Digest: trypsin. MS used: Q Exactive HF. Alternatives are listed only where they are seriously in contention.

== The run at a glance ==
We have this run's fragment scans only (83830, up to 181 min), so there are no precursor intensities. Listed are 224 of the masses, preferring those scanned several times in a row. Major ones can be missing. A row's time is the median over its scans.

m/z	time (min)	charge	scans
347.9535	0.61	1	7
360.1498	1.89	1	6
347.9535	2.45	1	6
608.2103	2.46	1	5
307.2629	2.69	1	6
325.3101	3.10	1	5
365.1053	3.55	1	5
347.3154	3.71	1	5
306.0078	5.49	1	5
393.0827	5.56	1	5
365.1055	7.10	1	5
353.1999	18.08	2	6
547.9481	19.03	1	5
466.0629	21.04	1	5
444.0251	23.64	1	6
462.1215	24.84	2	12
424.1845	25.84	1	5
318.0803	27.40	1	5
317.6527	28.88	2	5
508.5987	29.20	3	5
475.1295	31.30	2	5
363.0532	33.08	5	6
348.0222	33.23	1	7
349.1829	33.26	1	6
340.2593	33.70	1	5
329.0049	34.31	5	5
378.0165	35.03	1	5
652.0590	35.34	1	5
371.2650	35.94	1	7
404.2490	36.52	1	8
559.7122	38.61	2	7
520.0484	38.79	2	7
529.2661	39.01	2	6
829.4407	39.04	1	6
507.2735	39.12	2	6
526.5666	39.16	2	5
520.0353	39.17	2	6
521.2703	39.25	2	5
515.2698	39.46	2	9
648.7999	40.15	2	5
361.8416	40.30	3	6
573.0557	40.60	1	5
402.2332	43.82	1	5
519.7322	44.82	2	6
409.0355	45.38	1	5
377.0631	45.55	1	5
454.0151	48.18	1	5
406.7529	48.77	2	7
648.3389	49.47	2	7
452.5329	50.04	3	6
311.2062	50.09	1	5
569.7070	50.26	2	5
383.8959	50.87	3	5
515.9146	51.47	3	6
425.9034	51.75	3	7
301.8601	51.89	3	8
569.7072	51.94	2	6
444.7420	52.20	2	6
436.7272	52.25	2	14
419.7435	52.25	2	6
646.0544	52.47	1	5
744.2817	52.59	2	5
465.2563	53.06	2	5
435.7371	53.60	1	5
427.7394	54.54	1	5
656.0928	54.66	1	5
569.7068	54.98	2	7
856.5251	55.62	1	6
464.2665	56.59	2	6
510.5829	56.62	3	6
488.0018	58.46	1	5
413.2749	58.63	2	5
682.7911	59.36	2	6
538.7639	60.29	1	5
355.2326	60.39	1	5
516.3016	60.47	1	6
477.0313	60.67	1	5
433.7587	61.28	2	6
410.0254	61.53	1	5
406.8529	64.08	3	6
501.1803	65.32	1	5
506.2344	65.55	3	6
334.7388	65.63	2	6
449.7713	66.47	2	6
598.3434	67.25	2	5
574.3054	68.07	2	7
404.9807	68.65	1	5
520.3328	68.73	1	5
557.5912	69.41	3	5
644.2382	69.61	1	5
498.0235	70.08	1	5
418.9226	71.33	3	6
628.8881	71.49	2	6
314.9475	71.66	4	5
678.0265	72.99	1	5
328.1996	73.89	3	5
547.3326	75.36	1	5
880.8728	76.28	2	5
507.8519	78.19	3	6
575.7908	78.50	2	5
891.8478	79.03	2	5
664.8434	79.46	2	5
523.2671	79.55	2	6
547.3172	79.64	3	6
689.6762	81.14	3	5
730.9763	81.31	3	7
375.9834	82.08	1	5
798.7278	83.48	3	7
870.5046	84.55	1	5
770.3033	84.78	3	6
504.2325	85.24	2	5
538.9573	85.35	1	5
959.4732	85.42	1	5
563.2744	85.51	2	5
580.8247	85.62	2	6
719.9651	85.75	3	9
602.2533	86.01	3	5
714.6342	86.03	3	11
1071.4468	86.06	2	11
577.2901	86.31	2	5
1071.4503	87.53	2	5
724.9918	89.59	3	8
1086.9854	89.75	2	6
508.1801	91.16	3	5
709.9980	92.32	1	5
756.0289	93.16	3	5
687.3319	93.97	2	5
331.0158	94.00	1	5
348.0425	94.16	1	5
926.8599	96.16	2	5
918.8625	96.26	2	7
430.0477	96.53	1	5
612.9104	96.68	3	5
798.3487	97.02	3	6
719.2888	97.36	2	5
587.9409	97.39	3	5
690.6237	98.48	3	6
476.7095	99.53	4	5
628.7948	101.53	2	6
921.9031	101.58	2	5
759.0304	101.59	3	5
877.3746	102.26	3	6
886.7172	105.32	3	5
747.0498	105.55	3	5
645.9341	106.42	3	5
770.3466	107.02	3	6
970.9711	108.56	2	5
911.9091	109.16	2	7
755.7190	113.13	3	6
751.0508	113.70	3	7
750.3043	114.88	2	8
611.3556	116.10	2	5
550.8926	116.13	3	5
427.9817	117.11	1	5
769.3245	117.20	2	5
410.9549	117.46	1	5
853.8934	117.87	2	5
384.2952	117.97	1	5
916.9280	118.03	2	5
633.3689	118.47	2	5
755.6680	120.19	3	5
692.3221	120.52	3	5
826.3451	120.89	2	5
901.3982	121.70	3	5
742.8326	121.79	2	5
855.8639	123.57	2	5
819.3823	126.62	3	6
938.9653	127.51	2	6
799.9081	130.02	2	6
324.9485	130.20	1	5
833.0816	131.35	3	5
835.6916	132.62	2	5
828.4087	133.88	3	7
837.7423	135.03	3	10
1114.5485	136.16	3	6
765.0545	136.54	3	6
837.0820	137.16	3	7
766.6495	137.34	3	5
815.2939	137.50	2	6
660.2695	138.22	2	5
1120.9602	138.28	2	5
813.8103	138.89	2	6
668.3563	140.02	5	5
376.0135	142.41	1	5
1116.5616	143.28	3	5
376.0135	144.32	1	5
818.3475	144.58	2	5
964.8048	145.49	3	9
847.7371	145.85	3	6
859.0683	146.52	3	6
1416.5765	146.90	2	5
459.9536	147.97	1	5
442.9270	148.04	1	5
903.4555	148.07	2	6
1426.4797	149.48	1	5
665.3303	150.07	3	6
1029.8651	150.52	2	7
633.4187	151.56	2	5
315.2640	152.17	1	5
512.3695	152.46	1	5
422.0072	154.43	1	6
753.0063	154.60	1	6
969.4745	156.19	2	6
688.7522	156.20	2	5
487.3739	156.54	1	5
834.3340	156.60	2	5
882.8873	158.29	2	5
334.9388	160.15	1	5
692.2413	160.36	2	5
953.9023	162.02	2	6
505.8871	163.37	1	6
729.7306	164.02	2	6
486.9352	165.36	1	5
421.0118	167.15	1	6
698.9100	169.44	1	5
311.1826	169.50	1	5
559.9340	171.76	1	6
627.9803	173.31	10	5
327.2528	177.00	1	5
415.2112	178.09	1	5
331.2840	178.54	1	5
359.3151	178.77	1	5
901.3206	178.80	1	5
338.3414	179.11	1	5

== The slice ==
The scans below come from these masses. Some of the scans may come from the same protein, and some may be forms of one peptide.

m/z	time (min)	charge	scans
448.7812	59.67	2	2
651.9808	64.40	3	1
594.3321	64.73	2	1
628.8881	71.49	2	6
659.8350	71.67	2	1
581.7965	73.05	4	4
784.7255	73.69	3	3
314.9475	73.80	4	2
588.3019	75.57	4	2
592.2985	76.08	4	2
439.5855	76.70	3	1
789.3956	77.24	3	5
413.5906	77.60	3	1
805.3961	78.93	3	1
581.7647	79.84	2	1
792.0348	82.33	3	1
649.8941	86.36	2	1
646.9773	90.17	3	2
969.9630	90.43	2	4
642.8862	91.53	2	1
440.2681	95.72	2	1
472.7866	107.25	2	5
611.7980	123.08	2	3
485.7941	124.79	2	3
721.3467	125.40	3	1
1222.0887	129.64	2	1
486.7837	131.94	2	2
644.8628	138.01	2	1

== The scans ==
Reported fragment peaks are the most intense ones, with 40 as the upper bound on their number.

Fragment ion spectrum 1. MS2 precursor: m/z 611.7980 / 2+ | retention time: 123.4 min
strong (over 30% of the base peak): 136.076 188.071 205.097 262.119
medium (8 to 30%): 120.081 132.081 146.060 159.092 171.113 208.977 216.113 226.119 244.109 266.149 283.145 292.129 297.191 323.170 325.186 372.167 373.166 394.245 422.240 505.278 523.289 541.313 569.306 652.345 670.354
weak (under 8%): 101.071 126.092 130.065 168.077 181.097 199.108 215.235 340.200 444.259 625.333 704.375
Rank 1: TPPAGVFYQGW (very strong)
Matched peaks: {"Imm-Q": 101.071, "Imm-F": 120.081, "Imm-Y": 136.076, "Imm-W": 159.092, "a2": 171.113, "b2-H2O": 181.097, "b2": 199.108, "y1": 205.097, "int(PAG)": 226.119, "y2-H2O": 244.109, "y2": 262.119, "int(PPA)": 266.149, "int(YQ)": 292.129, "int(PPAG)": 323.170, "int(PAGV)": 325.186, "y3-H2O": 372.167, "int(PPAGV)": 422.240, "b6-H2O": 505.278, "b6": 523.289, "int(PPAGVF)": 569.306, "b7-H2O": 652.345, "b7": 670.354}

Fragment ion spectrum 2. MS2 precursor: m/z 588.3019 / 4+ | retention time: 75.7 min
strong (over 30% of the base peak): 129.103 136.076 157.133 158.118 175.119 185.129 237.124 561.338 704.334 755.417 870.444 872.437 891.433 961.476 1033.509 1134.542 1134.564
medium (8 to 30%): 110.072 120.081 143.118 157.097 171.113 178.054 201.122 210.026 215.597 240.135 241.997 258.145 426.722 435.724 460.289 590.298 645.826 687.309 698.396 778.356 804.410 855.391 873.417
Rank 1: [Delta:H(2)C(2)]-KYSQGNVSAVGVTYDGHTALTR (weak)
Matched peaks: {"Imm-H": 110.072, "int(VG-CO)": 129.103, "Imm-Y": 136.076, "int(AV-CO)": 143.118, "int(VG)": 157.097, "int(AL-CO)": 157.133, "int(AV)": 171.113, "y1": 175.119, "int(AL)": 185.129, "int(VT)": 201.122, "int(VSA-H2O)": 240.135, "int(VSA)": 258.145, "y8-H2O^2+": 426.722, "y8^2+": 435.724, "y4": 460.289, "y5": 561.338, "b5": 590.298, "y12^2+": 645.826, "b6-NH3": 687.309, "y6": 698.396, "b6": 704.334, "y7": 755.417, "y8": 870.444, "b8-NH3": 873.417, "b9": 961.476, "y9": 1033.509, "y10": 1134.564}

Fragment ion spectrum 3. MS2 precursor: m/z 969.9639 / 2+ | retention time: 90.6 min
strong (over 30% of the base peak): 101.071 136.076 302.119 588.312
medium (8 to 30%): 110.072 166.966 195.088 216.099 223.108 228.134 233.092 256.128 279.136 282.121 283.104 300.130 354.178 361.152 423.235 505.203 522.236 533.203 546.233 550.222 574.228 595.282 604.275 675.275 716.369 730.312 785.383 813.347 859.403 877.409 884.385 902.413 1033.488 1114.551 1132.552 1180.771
Rank 1: YSQGNVSAVGVTYDGHTAL (weak)
Matched peaks: {"Imm-Q": 101.071, "Imm-H": 110.072, "Imm-Y": 136.076, "int(GH)": 195.088, "int(SQ)": 216.099, "a2": 223.108, "int(AVG)": 228.134, "b2-H2O": 233.092, "int(QGN)": 300.130, "b3-H2O": 361.152, "y4-H2O": 423.235, "b5-NH3": 533.203, "b5": 550.222, "y6-H2O": 595.282, "y8-H2O": 859.403, "y8": 877.409, "y10": 1033.488, "y11-H2O": 1114.551, "y11": 1132.552}

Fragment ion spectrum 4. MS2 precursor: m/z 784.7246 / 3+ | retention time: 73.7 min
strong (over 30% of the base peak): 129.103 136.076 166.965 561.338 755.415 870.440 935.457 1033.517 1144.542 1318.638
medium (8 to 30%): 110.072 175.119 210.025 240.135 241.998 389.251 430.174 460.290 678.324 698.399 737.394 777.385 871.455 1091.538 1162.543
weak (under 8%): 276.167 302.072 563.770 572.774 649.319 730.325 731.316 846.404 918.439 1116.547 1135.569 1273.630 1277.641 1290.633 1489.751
Rank 1: KYSQGNVSAVGVT[Formyl]YDGHTALTR (strong)
Matched peaks: {"Imm-H": 110.072, "Imm-Y": 136.076, "y1": 175.119, "y2": 276.167, "y3": 389.251, "y4": 460.290, "y5": 561.338, "y10-H2O^2+": 572.774, "b6": 678.324, "y6": 698.399, "y7-H2O": 737.394, "y7": 755.415, "b7": 777.385, "b8-H2O": 846.404, "y8": 870.440, "b9-NH3": 918.439, "b9": 935.457, "y9": 1033.517, "b11": 1091.538, "y10-H2O": 1144.542, "y10": 1162.543, "y12": 1318.638}

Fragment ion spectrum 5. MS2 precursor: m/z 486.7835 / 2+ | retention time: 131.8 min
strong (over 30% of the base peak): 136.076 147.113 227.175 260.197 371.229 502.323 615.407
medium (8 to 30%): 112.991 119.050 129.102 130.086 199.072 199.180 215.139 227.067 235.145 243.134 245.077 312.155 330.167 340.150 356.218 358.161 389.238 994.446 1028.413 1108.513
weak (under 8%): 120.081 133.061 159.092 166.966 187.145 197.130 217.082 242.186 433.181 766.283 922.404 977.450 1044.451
Rank 1: [Formyl]-DTLLLELK (weak); else DT[Formyl]LLLELK (very weak)
These differ only in where the modification sits.
Matched peaks for the leading candidate: {"y1-H2O": 129.102, "y1-NH3": 130.086, "y1": 147.113, "int(TL-CO)": 187.145, "int(TL-H2O)": 197.130, "int(LL-CO)": 199.180, "int(TL)": 215.139, "a2": 217.082, "b2-H2O": 227.067, "int(LL)": 227.175, "y2-H2O": 242.186, "int(LE)": 243.134, "b2": 245.077, "y2": 260.197, "a3": 330.167, "b3-H2O": 340.150, "int(LLE)": 356.218, "b3": 358.161, "y3-H2O": 371.229, "y3": 389.238, "y4": 502.323, "y5": 615.407}

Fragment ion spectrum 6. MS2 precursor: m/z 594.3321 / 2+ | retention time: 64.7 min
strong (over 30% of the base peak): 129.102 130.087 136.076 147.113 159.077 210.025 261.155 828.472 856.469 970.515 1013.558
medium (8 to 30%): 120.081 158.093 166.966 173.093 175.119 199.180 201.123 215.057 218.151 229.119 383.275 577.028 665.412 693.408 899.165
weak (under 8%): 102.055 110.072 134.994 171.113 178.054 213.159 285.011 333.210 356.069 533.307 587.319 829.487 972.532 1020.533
Rank 1: IIRYFYNAK (very strong)
Matched peaks: {"Imm-F": 120.081, "y1-H2O": 129.102, "y1-NH3": 130.087, "Imm-Y": 136.076, "y1": 147.113, "a2": 199.180, "y2-NH3": 201.123, "y2": 218.151, "b3": 383.275, "a5": 665.412, "b5": 693.408, "a6": 828.472, "b6": 856.469, "b7": 970.515}

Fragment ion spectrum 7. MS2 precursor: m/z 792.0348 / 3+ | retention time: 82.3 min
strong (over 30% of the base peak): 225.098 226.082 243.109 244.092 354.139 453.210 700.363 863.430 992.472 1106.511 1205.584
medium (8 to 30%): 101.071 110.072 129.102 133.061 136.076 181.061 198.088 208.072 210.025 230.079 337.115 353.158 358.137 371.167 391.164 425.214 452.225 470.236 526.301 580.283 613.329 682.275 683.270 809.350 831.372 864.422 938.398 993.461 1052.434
Rank 1: QNQVQDNENVVNEYSSHLEK (very strong)
Matched peaks: {"a1": 101.071, "Imm-H": 110.072, "y1-H2O": 129.102, "Imm-Y": 136.076, "b2-H2O": 225.098, "b2-NH3": 226.082, "int(DN)": 230.079, "b2": 243.109, "int(QD)": 244.092, "b3-H2O": 353.158, "b3-NH3": 354.139, "int(QDN)": 358.137, "b3": 371.167, "int(SSHL)": 425.214, "b4-H2O": 452.225, "b4-NH3": 453.210, "b4": 470.236, "y4": 526.301, "b5-H2O": 580.283, "y5": 613.329, "y6": 700.363, "b7-H2O": 809.350, "y7": 863.430, "b8-H2O": 938.398, "y8": 992.472, "y17-H2O^2+": 993.461, "b9-H2O": 1052.434, "y9": 1106.511, "y10": 1205.584}

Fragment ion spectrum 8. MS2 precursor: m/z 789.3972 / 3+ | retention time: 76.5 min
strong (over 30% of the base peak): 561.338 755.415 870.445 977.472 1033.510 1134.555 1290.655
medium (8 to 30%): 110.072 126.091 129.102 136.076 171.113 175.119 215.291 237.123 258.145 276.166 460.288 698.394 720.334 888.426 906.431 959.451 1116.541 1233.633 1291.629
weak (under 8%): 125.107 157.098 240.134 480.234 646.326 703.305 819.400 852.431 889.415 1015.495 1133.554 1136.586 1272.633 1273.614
Compared with scan 4, the neutral mass is about 14.02 Da heavier. Shared peaks include scan 4's y1, y2, y4, y5, y6, y7, y8 and y9.
Rank 1: [Acetyl]-KYSQGNVSAVGVTYDGHTALTR (strong)
Matched peaks: {"Imm-H": 110.072, "int(VG-CO)": 129.102, "Imm-Y": 136.076, "int(VG)": 157.098, "b1": 171.113, "y1": 175.119, "int(VSA-H2O)": 240.134, "int(VSA)": 258.145, "y2": 276.166, "y4": 460.288, "b9-H2O^2+": 480.234, "y5": 561.338, "y6": 698.394, "b6-NH3": 703.305, "b6": 720.334, "y7": 755.415, "b7": 819.400, "y8-H2O": 852.431, "y8": 870.445, "b8-H2O": 888.426, "b8-NH3": 889.415, "b8": 906.431, "b9-H2O": 959.451, "b9": 977.472, "y9-H2O": 1015.495, "y9": 1033.510, "b11-NH3": 1116.541, "b11": 1133.554, "y10": 1134.555, "y11": 1233.633, "y12-H2O": 1272.633, "y12-NH3": 1273.614, "y12": 1290.655}

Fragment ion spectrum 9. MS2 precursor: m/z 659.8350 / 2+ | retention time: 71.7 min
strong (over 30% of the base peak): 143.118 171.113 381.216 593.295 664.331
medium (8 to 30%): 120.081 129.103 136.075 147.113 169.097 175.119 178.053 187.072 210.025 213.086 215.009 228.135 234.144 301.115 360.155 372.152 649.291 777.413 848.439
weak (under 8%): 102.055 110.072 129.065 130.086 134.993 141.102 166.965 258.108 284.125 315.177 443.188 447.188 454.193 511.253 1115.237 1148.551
Rank 1: VAGENALAPDFSK (very strong)
Matched peaks: {"Imm-E": 102.055, "Imm-F": 120.081, "int(AG)": 129.065, "y1-H2O": 129.103, "y1-NH3": 130.086, "int(AP-CO)": 141.102, "a2": 143.118, "y1": 147.113, "int(AP)": 169.097, "b2": 171.113, "int(GE)": 187.072, "int(PD)": 213.086, "b3": 228.135, "y2": 234.144, "int(AGE)": 258.108, "int(APD)": 284.125, "int(GEN)": 301.115, "int(PDF)": 360.155, "int(AGEN)": 372.152, "y3": 381.216, "int(PDFS)": 447.188, "b5-NH3": 454.193, "y5": 593.295, "y6": 664.331, "y7": 777.413, "y8": 848.439, "y11": 1148.551}

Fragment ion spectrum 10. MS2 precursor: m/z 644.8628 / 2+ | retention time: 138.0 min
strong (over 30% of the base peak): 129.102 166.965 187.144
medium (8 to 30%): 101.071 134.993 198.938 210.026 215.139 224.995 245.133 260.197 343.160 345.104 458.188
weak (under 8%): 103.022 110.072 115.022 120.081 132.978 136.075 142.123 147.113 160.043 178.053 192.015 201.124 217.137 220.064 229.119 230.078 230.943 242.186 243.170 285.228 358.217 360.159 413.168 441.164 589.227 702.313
Rank 1: [Acetyl]-APSDLYNIILK (very weak); else AGALDPDYLLLK (very weak)
Another sequence also explains some of the peaks.
Matched peaks for the leading candidate: {"y1-H2O": 129.102, "Imm-Y": 136.075, "y1": 147.113, "y2-H2O": 242.186, "y2-NH3": 243.170, "y2": 260.197, "b4": 413.168}

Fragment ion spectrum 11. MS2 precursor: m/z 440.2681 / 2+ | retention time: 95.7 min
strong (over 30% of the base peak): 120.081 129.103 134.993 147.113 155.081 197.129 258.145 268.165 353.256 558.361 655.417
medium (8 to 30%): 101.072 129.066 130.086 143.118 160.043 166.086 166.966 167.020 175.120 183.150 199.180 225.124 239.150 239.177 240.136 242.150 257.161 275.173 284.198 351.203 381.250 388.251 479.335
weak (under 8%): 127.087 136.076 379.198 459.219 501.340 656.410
Rank 1: [Gln->pyro-Glu]-QIPGLIQK (very strong)
Matched peaks: {"Imm-Q": 101.072, "int(PG-CO)": 127.087, "y1-H2O": 129.103, "y1-NH3": 130.086, "y1": 147.113, "int(PG)": 155.081, "a2": 197.129, "b2": 225.124, "int(IQ)": 242.150, "y2-H2O": 257.161, "y2-NH3": 258.145, "int(IPG)": 268.165, "y2": 275.173, "int(GLI)": 284.198, "a4": 351.203, "b4": 379.198, "int(IPGL)": 381.250, "y3": 388.251, "y4": 501.340, "y5": 558.361, "y6": 655.417}

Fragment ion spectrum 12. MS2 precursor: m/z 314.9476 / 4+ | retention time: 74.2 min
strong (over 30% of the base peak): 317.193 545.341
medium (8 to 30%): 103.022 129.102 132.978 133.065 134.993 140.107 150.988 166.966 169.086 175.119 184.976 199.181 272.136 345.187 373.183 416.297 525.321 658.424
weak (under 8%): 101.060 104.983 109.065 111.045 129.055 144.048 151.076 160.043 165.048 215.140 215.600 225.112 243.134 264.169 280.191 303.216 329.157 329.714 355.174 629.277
Rank 1: RDTLLLELKR (very strong)
Matched peaks: {"y1": 175.119, "y4-H2O^2+": 264.169, "b2": 272.136, "y2": 303.216, "y5^2+": 329.714, "a3": 345.187, "b3-H2O": 355.174, "b3": 373.183, "y3": 416.297, "y4": 545.341, "y5": 658.424}

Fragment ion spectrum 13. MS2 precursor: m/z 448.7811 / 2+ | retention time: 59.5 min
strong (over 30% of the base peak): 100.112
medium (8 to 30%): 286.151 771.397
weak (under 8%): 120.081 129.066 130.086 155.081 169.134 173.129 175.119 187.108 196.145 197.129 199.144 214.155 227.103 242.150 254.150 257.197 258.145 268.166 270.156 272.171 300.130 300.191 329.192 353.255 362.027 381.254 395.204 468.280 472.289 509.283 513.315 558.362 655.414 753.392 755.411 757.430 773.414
Against scan 11, this peptide measures about 17.03 Da heavier. Shared peaks include scan 11's y5 and y6. Shifted by that mass: scan 11's b2 to 242.150.
Rank 1: QIPGLIQK (strong)
Matched peaks: {"y1-NH3": 130.086, "a2": 214.155, "b2": 242.150, "y2-NH3": 258.145, "y5": 558.362, "y6": 655.414}

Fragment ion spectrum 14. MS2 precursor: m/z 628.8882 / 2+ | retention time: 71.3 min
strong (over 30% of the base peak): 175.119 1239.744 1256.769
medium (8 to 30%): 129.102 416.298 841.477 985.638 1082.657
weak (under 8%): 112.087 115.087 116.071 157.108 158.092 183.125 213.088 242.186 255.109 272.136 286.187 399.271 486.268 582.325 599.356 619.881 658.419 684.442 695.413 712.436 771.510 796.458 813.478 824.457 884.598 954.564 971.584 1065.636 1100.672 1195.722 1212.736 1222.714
The same neutral mass as scan 12, at another charge, but 3 min earlier. Recurring here: scan 12's b2, y1, y3 and y5.
Rank 1: RDTLLLELKR (very strong)
Matched peaks: {"Imm-R-NH3": 112.087, "y1-H2O": 157.108, "y1-NH3": 158.092, "y1": 175.119, "int(LK)": 242.186, "b2-NH3": 255.109, "b2": 272.136, "y2-NH3": 286.187, "y3-NH3": 399.271, "y3": 416.298, "b4": 486.268, "b5-NH3": 582.325, "b5": 599.356, "p-H2O^2+": 619.881, "y5": 658.419, "a6": 684.442, "b6-NH3": 695.413, "b6": 712.436, "y6": 771.510, "a7": 813.478, "b7-NH3": 824.457, "b7": 841.477, "y7": 884.598, "b8": 954.564, "y8": 985.638, "b9-NH3": 1065.636, "b9": 1082.657, "y9": 1100.672, "p": 1256.769}

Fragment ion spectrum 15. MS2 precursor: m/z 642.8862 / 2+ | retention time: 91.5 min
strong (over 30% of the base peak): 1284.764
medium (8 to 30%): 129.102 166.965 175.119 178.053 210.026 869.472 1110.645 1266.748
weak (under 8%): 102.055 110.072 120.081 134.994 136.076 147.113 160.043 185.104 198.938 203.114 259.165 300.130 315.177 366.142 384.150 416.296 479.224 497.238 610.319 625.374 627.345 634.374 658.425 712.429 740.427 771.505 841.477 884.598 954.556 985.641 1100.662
Compared with scan 14, this peptide measures about 28.00 Da heavier. The peaks in common include that scan's y1, y3, y5, y6, y7, y8 and y9. Moved by the same mass: that scan's b2 to 300.130, b5 to 627.345, b6 to 740.427, b7 to 869.472, b9 to 1110.645.
Rank 1: [Formyl]-RDTLLLELKR (strong)
Matched peaks: {"Imm-E": 102.055, "y1": 175.119, "b1": 185.104, "b2": 300.130, "b3-NH3": 384.150, "y3": 416.296, "b4-NH3": 497.238, "b5-NH3": 610.319, "b5": 627.345, "p-NH3^2+": 634.374, "y5": 658.425, "b6": 740.427, "y6": 771.505, "a7": 841.477, "b7": 869.472, "y7": 884.598, "y8": 985.641, "y9": 1100.662, "b9": 1110.645, "p": 1284.764}

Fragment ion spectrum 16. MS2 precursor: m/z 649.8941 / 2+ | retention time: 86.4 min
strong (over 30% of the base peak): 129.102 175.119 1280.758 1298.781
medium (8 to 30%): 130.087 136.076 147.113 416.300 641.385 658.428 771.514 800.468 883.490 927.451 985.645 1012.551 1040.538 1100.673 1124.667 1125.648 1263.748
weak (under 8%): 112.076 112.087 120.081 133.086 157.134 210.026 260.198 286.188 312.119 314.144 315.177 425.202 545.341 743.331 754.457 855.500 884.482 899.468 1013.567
Relative to scan 14, this peptide measures about 42.01 Da heavier. Recurring here: scan 14's y1, y3, y5, y6, y8 and y9. Moved by the same mass: scan 14's b2 to 314.144, b6 to 754.457, b7 to 883.490, b9 to 1124.667.
Rank 1: [Acetyl]-RDTLLLELKR (strong)
Matched peaks: {"Imm-R-NH3": 112.087, "y1": 175.119, "y2-NH3": 286.188, "b2": 314.144, "y3": 416.300, "y4": 545.341, "p-NH3^2+": 641.385, "y5": 658.428, "b6": 754.457, "y6": 771.514, "a7": 855.500, "b7": 883.490, "y8": 985.645, "y9": 1100.673, "b9": 1124.667, "p": 1298.781}

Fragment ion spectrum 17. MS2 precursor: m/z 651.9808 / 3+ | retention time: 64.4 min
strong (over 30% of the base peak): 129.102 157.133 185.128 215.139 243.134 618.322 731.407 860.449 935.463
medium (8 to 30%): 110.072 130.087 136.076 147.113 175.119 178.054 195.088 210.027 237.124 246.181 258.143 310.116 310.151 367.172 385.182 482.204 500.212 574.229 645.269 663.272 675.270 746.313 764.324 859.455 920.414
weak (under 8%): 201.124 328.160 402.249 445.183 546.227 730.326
Against scan 4, the neutral mass is about 398.23 Da lighter. The peaks in common include that scan's b9. Moved by the same mass: that scan's y10 to 764.324 (y7 here), y12 to 920.414 (y9 here).
Rank 1: KYSQGNVSAVGVTYDGHTA (strong)
Matched peaks: {"Imm-H": 110.072, "Imm-Y": 136.076, "int(VSA)": 258.143, "int(DGH)": 310.116, "y3-H2O": 310.151, "y3": 328.160, "y4-H2O": 367.172, "y4": 385.182, "y5-H2O": 482.204, "y5": 500.212, "y6-H2O": 645.269, "y6": 663.272, "y7-H2O": 746.313, "y7": 764.324, "y9": 920.414, "b9": 935.463}

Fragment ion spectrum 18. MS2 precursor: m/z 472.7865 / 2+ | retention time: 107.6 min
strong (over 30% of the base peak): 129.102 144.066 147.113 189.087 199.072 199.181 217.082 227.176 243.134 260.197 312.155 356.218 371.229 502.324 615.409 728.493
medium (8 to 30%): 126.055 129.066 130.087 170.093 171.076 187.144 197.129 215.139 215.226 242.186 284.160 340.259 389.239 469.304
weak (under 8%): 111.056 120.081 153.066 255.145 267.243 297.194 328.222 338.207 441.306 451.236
Rank 1: DTLLLELK (very strong)
Matched peaks: {"y1-H2O": 129.102, "y1-NH3": 130.087, "y1": 147.113, "int(TL-CO)": 187.144, "a2": 189.087, "int(TL-H2O)": 197.129, "b2-H2O": 199.072, "int(LL-CO)": 199.181, "int(TL)": 215.139, "b2": 217.082, "int(LL)": 227.176, "y2-H2O": 242.186, "int(LE)": 243.134, "y2": 260.197, "b3-H2O": 312.155, "int(TLL)": 328.222, "int(LLE-H2O)": 338.207, "int(LLL)": 340.259, "int(LLE)": 356.218, "y3-H2O": 371.229, "y3": 389.239, "int(TLLL)": 441.306, "int(LLLE)": 469.304, "y4": 502.324, "y5": 615.409, "y6": 728.493}

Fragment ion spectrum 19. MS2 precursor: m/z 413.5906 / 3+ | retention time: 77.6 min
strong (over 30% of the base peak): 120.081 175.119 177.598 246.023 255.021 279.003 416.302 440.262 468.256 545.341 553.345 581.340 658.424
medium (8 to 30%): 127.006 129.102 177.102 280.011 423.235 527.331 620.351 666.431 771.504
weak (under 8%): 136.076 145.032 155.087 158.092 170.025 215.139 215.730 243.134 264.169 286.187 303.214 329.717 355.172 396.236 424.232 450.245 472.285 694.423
Against scan 12, the neutral mass is about 18.01 Da lighter. Shared peaks include that scan's y1, y2, y3, y4, y5 and y5^2+. Moved by the same mass: that scan's b3 to 355.172.
Rank 1: RD[Dehydrated]TLLLELKR (weak); else RDT[Dehydrated]LLLELKR (very weak)
These differ only in where the modification sits.
Matched peaks for the leading candidate: {"y1-NH3": 158.092, "y1": 175.119, "int(TL)": 215.139, "int(LE)": 243.134, "y4-H2O^2+": 264.169, "y2-NH3": 286.187, "y2": 303.214, "y5^2+": 329.717, "b3": 355.172, "y3": 416.302, "a4": 440.262, "b4-H2O": 450.245, "b4": 468.256, "y4-H2O": 527.331, "y4": 545.341, "a5": 553.345, "b5": 581.340, "y5": 658.424, "a6": 666.431, "b6": 694.423, "y6": 771.504}

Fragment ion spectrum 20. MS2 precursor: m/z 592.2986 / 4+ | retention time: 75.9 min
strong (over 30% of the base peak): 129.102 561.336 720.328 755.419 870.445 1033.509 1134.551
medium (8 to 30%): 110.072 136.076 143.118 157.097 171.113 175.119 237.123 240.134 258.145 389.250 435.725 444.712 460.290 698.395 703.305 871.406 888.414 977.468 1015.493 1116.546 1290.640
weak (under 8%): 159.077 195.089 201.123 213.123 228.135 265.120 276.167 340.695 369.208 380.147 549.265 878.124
Same neutral mass as scan 8, at another charge. Recurring here: that scan's y4, y5, y6, y7, y8, y9, y10 and y12.
Rank 1: [Acetyl]-KYSQGNVSAVGVTYDGHTALTR (strong)
Matched peaks: {"Imm-H": 110.072, "int(VG-CO)": 129.102, "Imm-Y": 136.076, "a1": 143.118, "int(VG)": 157.097, "b2-NH3^2+": 159.077, "b1": 171.113, "y1": 175.119, "int(GH)": 195.089, "int(VT)": 201.123, "int(AVG)": 228.135, "int(TY-CO)": 237.123, "int(VSA-H2O)": 240.134, "int(VSA)": 258.145, "int(TY)": 265.120, "y2": 276.167, "y6-H2O^2+": 340.695, "y7-H2O^2+": 369.208, "int(TYD)": 380.147, "y3": 389.250, "y8^2+": 435.725, "b8-H2O^2+": 444.712, "y4": 460.290, "b4": 549.265, "y5": 561.336, "y6": 698.395, "b6-NH3": 703.305, "b6": 720.328, "y7": 755.419, "y8": 870.445, "b8-H2O": 888.414, "b9": 977.468, "y9-H2O": 1015.493, "y9": 1033.509, "b11-NH3": 1116.546, "y10": 1134.551, "y12": 1290.640}

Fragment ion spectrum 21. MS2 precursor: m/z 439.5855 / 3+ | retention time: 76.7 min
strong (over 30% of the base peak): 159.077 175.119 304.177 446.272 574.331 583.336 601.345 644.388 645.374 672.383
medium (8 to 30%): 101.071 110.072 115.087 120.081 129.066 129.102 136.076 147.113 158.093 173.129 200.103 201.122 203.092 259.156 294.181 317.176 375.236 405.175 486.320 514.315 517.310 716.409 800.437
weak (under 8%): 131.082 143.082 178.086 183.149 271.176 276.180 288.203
Rank 1: RFPISAAGAASLR (very strong)
Matched peaks: {"int(AG-CO)": 101.071, "int(AA-CO)": 115.087, "Imm-F": 120.081, "int(AG)": 129.066, "int(SA-CO)": 131.082, "int(AA)": 143.082, "y1-NH3": 158.093, "int(SA)": 159.077, "int(IS-CO)": 173.129, "y1": 175.119, "int(AAG)": 200.103, "int(IS)": 201.122, "y5^2+": 259.156, "y2-NH3": 271.176, "a2": 276.180, "y2": 288.203, "b2": 304.177, "y3": 375.236, "y4": 446.272, "a4": 486.320, "b4": 514.315, "y5": 517.310, "y6": 574.331, "b5-H2O": 583.336, "b5": 601.345, "a6": 644.388, "y7": 645.374, "b6": 672.383, "y8": 716.409, "b8": 800.437}

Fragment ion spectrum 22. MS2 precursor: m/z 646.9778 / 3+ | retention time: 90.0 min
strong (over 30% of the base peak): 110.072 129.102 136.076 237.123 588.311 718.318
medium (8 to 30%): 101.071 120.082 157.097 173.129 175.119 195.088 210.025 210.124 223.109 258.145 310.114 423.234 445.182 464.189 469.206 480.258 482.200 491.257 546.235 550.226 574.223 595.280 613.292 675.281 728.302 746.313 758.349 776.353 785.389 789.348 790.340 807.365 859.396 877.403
Rank 1: YSQGNVSAVGVTYDGHTAL (strong)
Matched peaks: {"Imm-Q": 101.071, "Imm-H": 110.072, "int(VG-CO)": 129.102, "Imm-Y": 136.076, "int(VG)": 157.097, "int(GH)": 195.088, "a2": 223.109, "int(VSA)": 258.145, "int(DGH)": 310.114, "y4-H2O": 423.234, "y5-H2O": 480.258, "b5": 550.226, "y6-H2O": 595.280, "y6": 613.292, "b7-H2O": 718.318, "y7-H2O": 758.349, "y7": 776.353, "b8-H2O": 789.348, "b8-NH3": 790.340, "b8": 807.365, "y8-H2O": 859.396, "y8": 877.403}

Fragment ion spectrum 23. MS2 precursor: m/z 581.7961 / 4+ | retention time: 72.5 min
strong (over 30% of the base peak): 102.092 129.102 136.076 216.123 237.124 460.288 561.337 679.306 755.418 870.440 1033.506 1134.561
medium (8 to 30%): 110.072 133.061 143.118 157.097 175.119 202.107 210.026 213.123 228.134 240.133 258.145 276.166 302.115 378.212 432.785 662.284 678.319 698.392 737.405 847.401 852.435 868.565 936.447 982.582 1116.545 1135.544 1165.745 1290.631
Relative to scan 4, the neutral mass is about 28.00 Da lighter. Recurring here: that scan's y1, y2, y4, y5, y6, y7, y8 and y9. Shifted by that mass: that scan's y10 to 1134.561, y12 to 1290.631.
Rank 1: KYSQGNVSAVGVTYDGHTALTR (very strong)
Matched peaks: {"Imm-H": 110.072, "int(VG-CO)": 129.102, "Imm-Y": 136.076, "int(VG)": 157.097, "y1": 175.119, "int(AVG)": 228.134, "int(VSA-H2O)": 240.133, "int(VSA)": 258.145, "y2": 276.166, "y7^2+": 378.212, "y4": 460.288, "y5": 561.337, "b6": 678.319, "y6": 698.392, "y7-H2O": 737.405, "y7": 755.418, "b8-NH3": 847.401, "y8-H2O": 852.435, "y8": 870.440, "y9": 1033.506, "y10-H2O": 1116.545, "y10": 1134.561, "y12": 1290.631}

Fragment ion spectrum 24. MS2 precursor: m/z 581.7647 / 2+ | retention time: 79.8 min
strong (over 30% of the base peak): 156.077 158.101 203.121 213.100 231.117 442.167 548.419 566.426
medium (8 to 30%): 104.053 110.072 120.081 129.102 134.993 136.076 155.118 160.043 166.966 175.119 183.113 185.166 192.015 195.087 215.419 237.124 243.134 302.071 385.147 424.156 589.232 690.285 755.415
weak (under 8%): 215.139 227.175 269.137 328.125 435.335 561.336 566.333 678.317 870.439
Rank 1: MVLETFGGDGH (very strong)
Matched peaks: {"Imm-M": 104.053, "Imm-H": 110.072, "Imm-F": 120.081, "y1": 156.077, "y2-H2O": 195.087, "a2": 203.121, "y2": 213.100, "int(LE-CO)": 215.139, "b2": 231.117, "int(LE)": 243.134, "y3": 328.125, "y4": 385.147, "y5-H2O": 424.156, "y5": 442.167, "y6": 589.232, "y7": 690.285}

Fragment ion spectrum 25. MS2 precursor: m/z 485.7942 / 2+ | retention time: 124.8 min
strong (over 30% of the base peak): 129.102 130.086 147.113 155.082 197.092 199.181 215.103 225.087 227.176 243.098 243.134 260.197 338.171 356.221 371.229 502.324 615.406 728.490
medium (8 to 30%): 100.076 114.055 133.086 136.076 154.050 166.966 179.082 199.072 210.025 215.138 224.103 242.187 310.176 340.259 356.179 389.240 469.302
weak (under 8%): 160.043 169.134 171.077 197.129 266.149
Relative to scan 18, this peptide measures about 26.02 Da heavier. The peaks in common include that scan's y1, y2, y3, y4, y5 and y6. Moved by the same mass: scan 18's b2 to 243.098.
Rank 1: [Delta:H(2)C(2)]-DTLLLELK (strong)
Matched peaks: {"a1": 114.055, "y1-H2O": 129.102, "y1-NH3": 130.086, "y1": 147.113, "int(TL-H2O)": 197.129, "int(LL-CO)": 199.181, "a2": 215.103, "int(TL)": 215.138, "b2-H2O": 225.087, "int(LL)": 227.176, "y2-H2O": 242.187, "b2": 243.098, "int(LE)": 243.134, "y2": 260.197, "b3-H2O": 338.171, "int(LLL)": 340.259, "b3": 356.179, "y3-H2O": 371.229, "y3": 389.240, "int(LLLE)": 469.302, "y4": 502.324, "y5": 615.406, "y6": 728.490}

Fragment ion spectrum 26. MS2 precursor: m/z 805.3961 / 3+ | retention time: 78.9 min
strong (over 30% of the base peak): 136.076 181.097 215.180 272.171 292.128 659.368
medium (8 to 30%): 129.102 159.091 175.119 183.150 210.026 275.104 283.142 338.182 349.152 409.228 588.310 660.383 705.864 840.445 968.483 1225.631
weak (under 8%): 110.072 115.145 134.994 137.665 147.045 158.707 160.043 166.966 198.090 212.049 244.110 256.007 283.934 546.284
Rank 1: YQGWSATPIANGSLGHDIHHPR (strong)
Matched peaks: {"Imm-H": 110.072, "Imm-Y": 136.076, "Imm-W": 159.091, "y1": 175.119, "y2": 272.171, "b2-NH3": 275.104, "b2": 292.128, "b3": 349.152, "y3": 409.228, "y4": 546.284, "y5": 659.368, "y13^2+": 705.864, "y8": 968.483, "y11": 1225.631}

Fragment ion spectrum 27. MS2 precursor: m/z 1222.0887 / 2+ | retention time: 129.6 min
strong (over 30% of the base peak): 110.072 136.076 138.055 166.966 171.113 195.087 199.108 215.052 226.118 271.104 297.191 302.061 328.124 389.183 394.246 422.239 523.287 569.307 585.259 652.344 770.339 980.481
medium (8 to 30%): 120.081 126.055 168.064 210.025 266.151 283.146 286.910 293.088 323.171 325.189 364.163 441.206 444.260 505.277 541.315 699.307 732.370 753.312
Rank 1: TPPAGVFYQGWSATPIANGSLGHD (strong)
Matched peaks: {"Imm-H": 110.072, "Imm-F": 120.081, "Imm-Y": 136.076, "a2": 171.113, "int(GH)": 195.087, "b2": 199.108, "int(PAG)": 226.118, "int(PPA)": 266.151, "y2": 271.104, "int(PPAG)": 323.171, "int(PAGV)": 325.189, "y3": 328.124, "int(PPAGV)": 422.239, "y4": 441.206, "b6-H2O": 505.277, "b6": 523.287, "int(PPAGVF)": 569.307, "y6": 585.259, "b7-H2O": 652.344, "y7": 699.307, "y8-NH3": 753.312, "y8": 770.339, "y10": 980.481}

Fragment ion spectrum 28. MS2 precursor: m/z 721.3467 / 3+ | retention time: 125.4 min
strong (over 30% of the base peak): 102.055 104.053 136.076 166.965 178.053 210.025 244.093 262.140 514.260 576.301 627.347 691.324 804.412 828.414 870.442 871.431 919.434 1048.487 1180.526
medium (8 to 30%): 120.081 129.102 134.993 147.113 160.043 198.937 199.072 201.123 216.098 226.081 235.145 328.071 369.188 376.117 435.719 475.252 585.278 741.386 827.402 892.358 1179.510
Rank 1: KNEAAINEIMEDLDTNVDK (very strong)
Matched peaks: {"Imm-E": 102.055, "Imm-M": 104.053, "y1-H2O": 129.102, "y1": 147.113, "int(TN)": 216.098, "int(NE-H2O)": 226.081, "int(NE)": 244.093, "y2": 262.140, "int(MED)": 376.117, "b8^2+": 435.719, "y4": 475.252, "b5": 514.260, "y5": 576.301, "b6": 627.347, "y6": 691.324, "b7": 741.386, "y7": 804.412, "b8": 870.442, "y8": 919.434, "y9": 1048.487, "y10": 1179.510}

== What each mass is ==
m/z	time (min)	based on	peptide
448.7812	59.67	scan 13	QIPGLIQK
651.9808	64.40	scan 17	KYSQGNVSAVGVTYDGHTA
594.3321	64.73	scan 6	IIRYFYNAK
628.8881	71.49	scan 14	RDTLLLELKR
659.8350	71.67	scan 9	VAGENALAPDFSK
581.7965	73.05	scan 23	KYSQGNVSAVGVTYDGHTALTR
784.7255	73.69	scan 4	KYSQGNVSAVGVT[Formyl]YDGHTALTR
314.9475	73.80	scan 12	RDTLLLELKR
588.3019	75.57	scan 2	[Delta:H(2)C(2)]-KYSQGNVSAVGVTYDGHTALTR (only a guess)
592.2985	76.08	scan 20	[Acetyl]-KYSQGNVSAVGVTYDGHTALTR
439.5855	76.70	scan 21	RFPISAAGAASLR
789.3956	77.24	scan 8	[Acetyl]-KYSQGNVSAVGVTYDGHTALTR
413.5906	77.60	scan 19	RD[Dehydrated]TLLLELKR (site uncertain)
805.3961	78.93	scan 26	YQGWSATPIANGSLGHDIHHPR
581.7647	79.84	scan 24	MVLETFGGDGH
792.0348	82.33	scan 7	QNQVQDNENVVNEYSSHLEK
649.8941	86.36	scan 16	[Acetyl]-RDTLLLELKR
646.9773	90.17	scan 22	YSQGNVSAVGVTYDGHTAL
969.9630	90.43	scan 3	YSQGNVSAVGVTYDGHTAL (uncertain)
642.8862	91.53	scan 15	[Formyl]-RDTLLLELKR
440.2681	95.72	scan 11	[Gln->pyro-Glu]-QIPGLIQK
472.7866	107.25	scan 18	DTLLLELK
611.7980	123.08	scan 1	TPPAGVFYQGW
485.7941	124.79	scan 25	[Delta:H(2)C(2)]-DTLLLELK
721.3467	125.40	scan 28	KNEAAINEIMEDLDTNVDK
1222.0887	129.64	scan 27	TPPAGVFYQGWSATPIANGSLGHD
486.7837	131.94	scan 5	[Formyl]-DTLLLELK (site uncertain)
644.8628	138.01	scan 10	[Acetyl]-APSDLYNIILK (only a guess)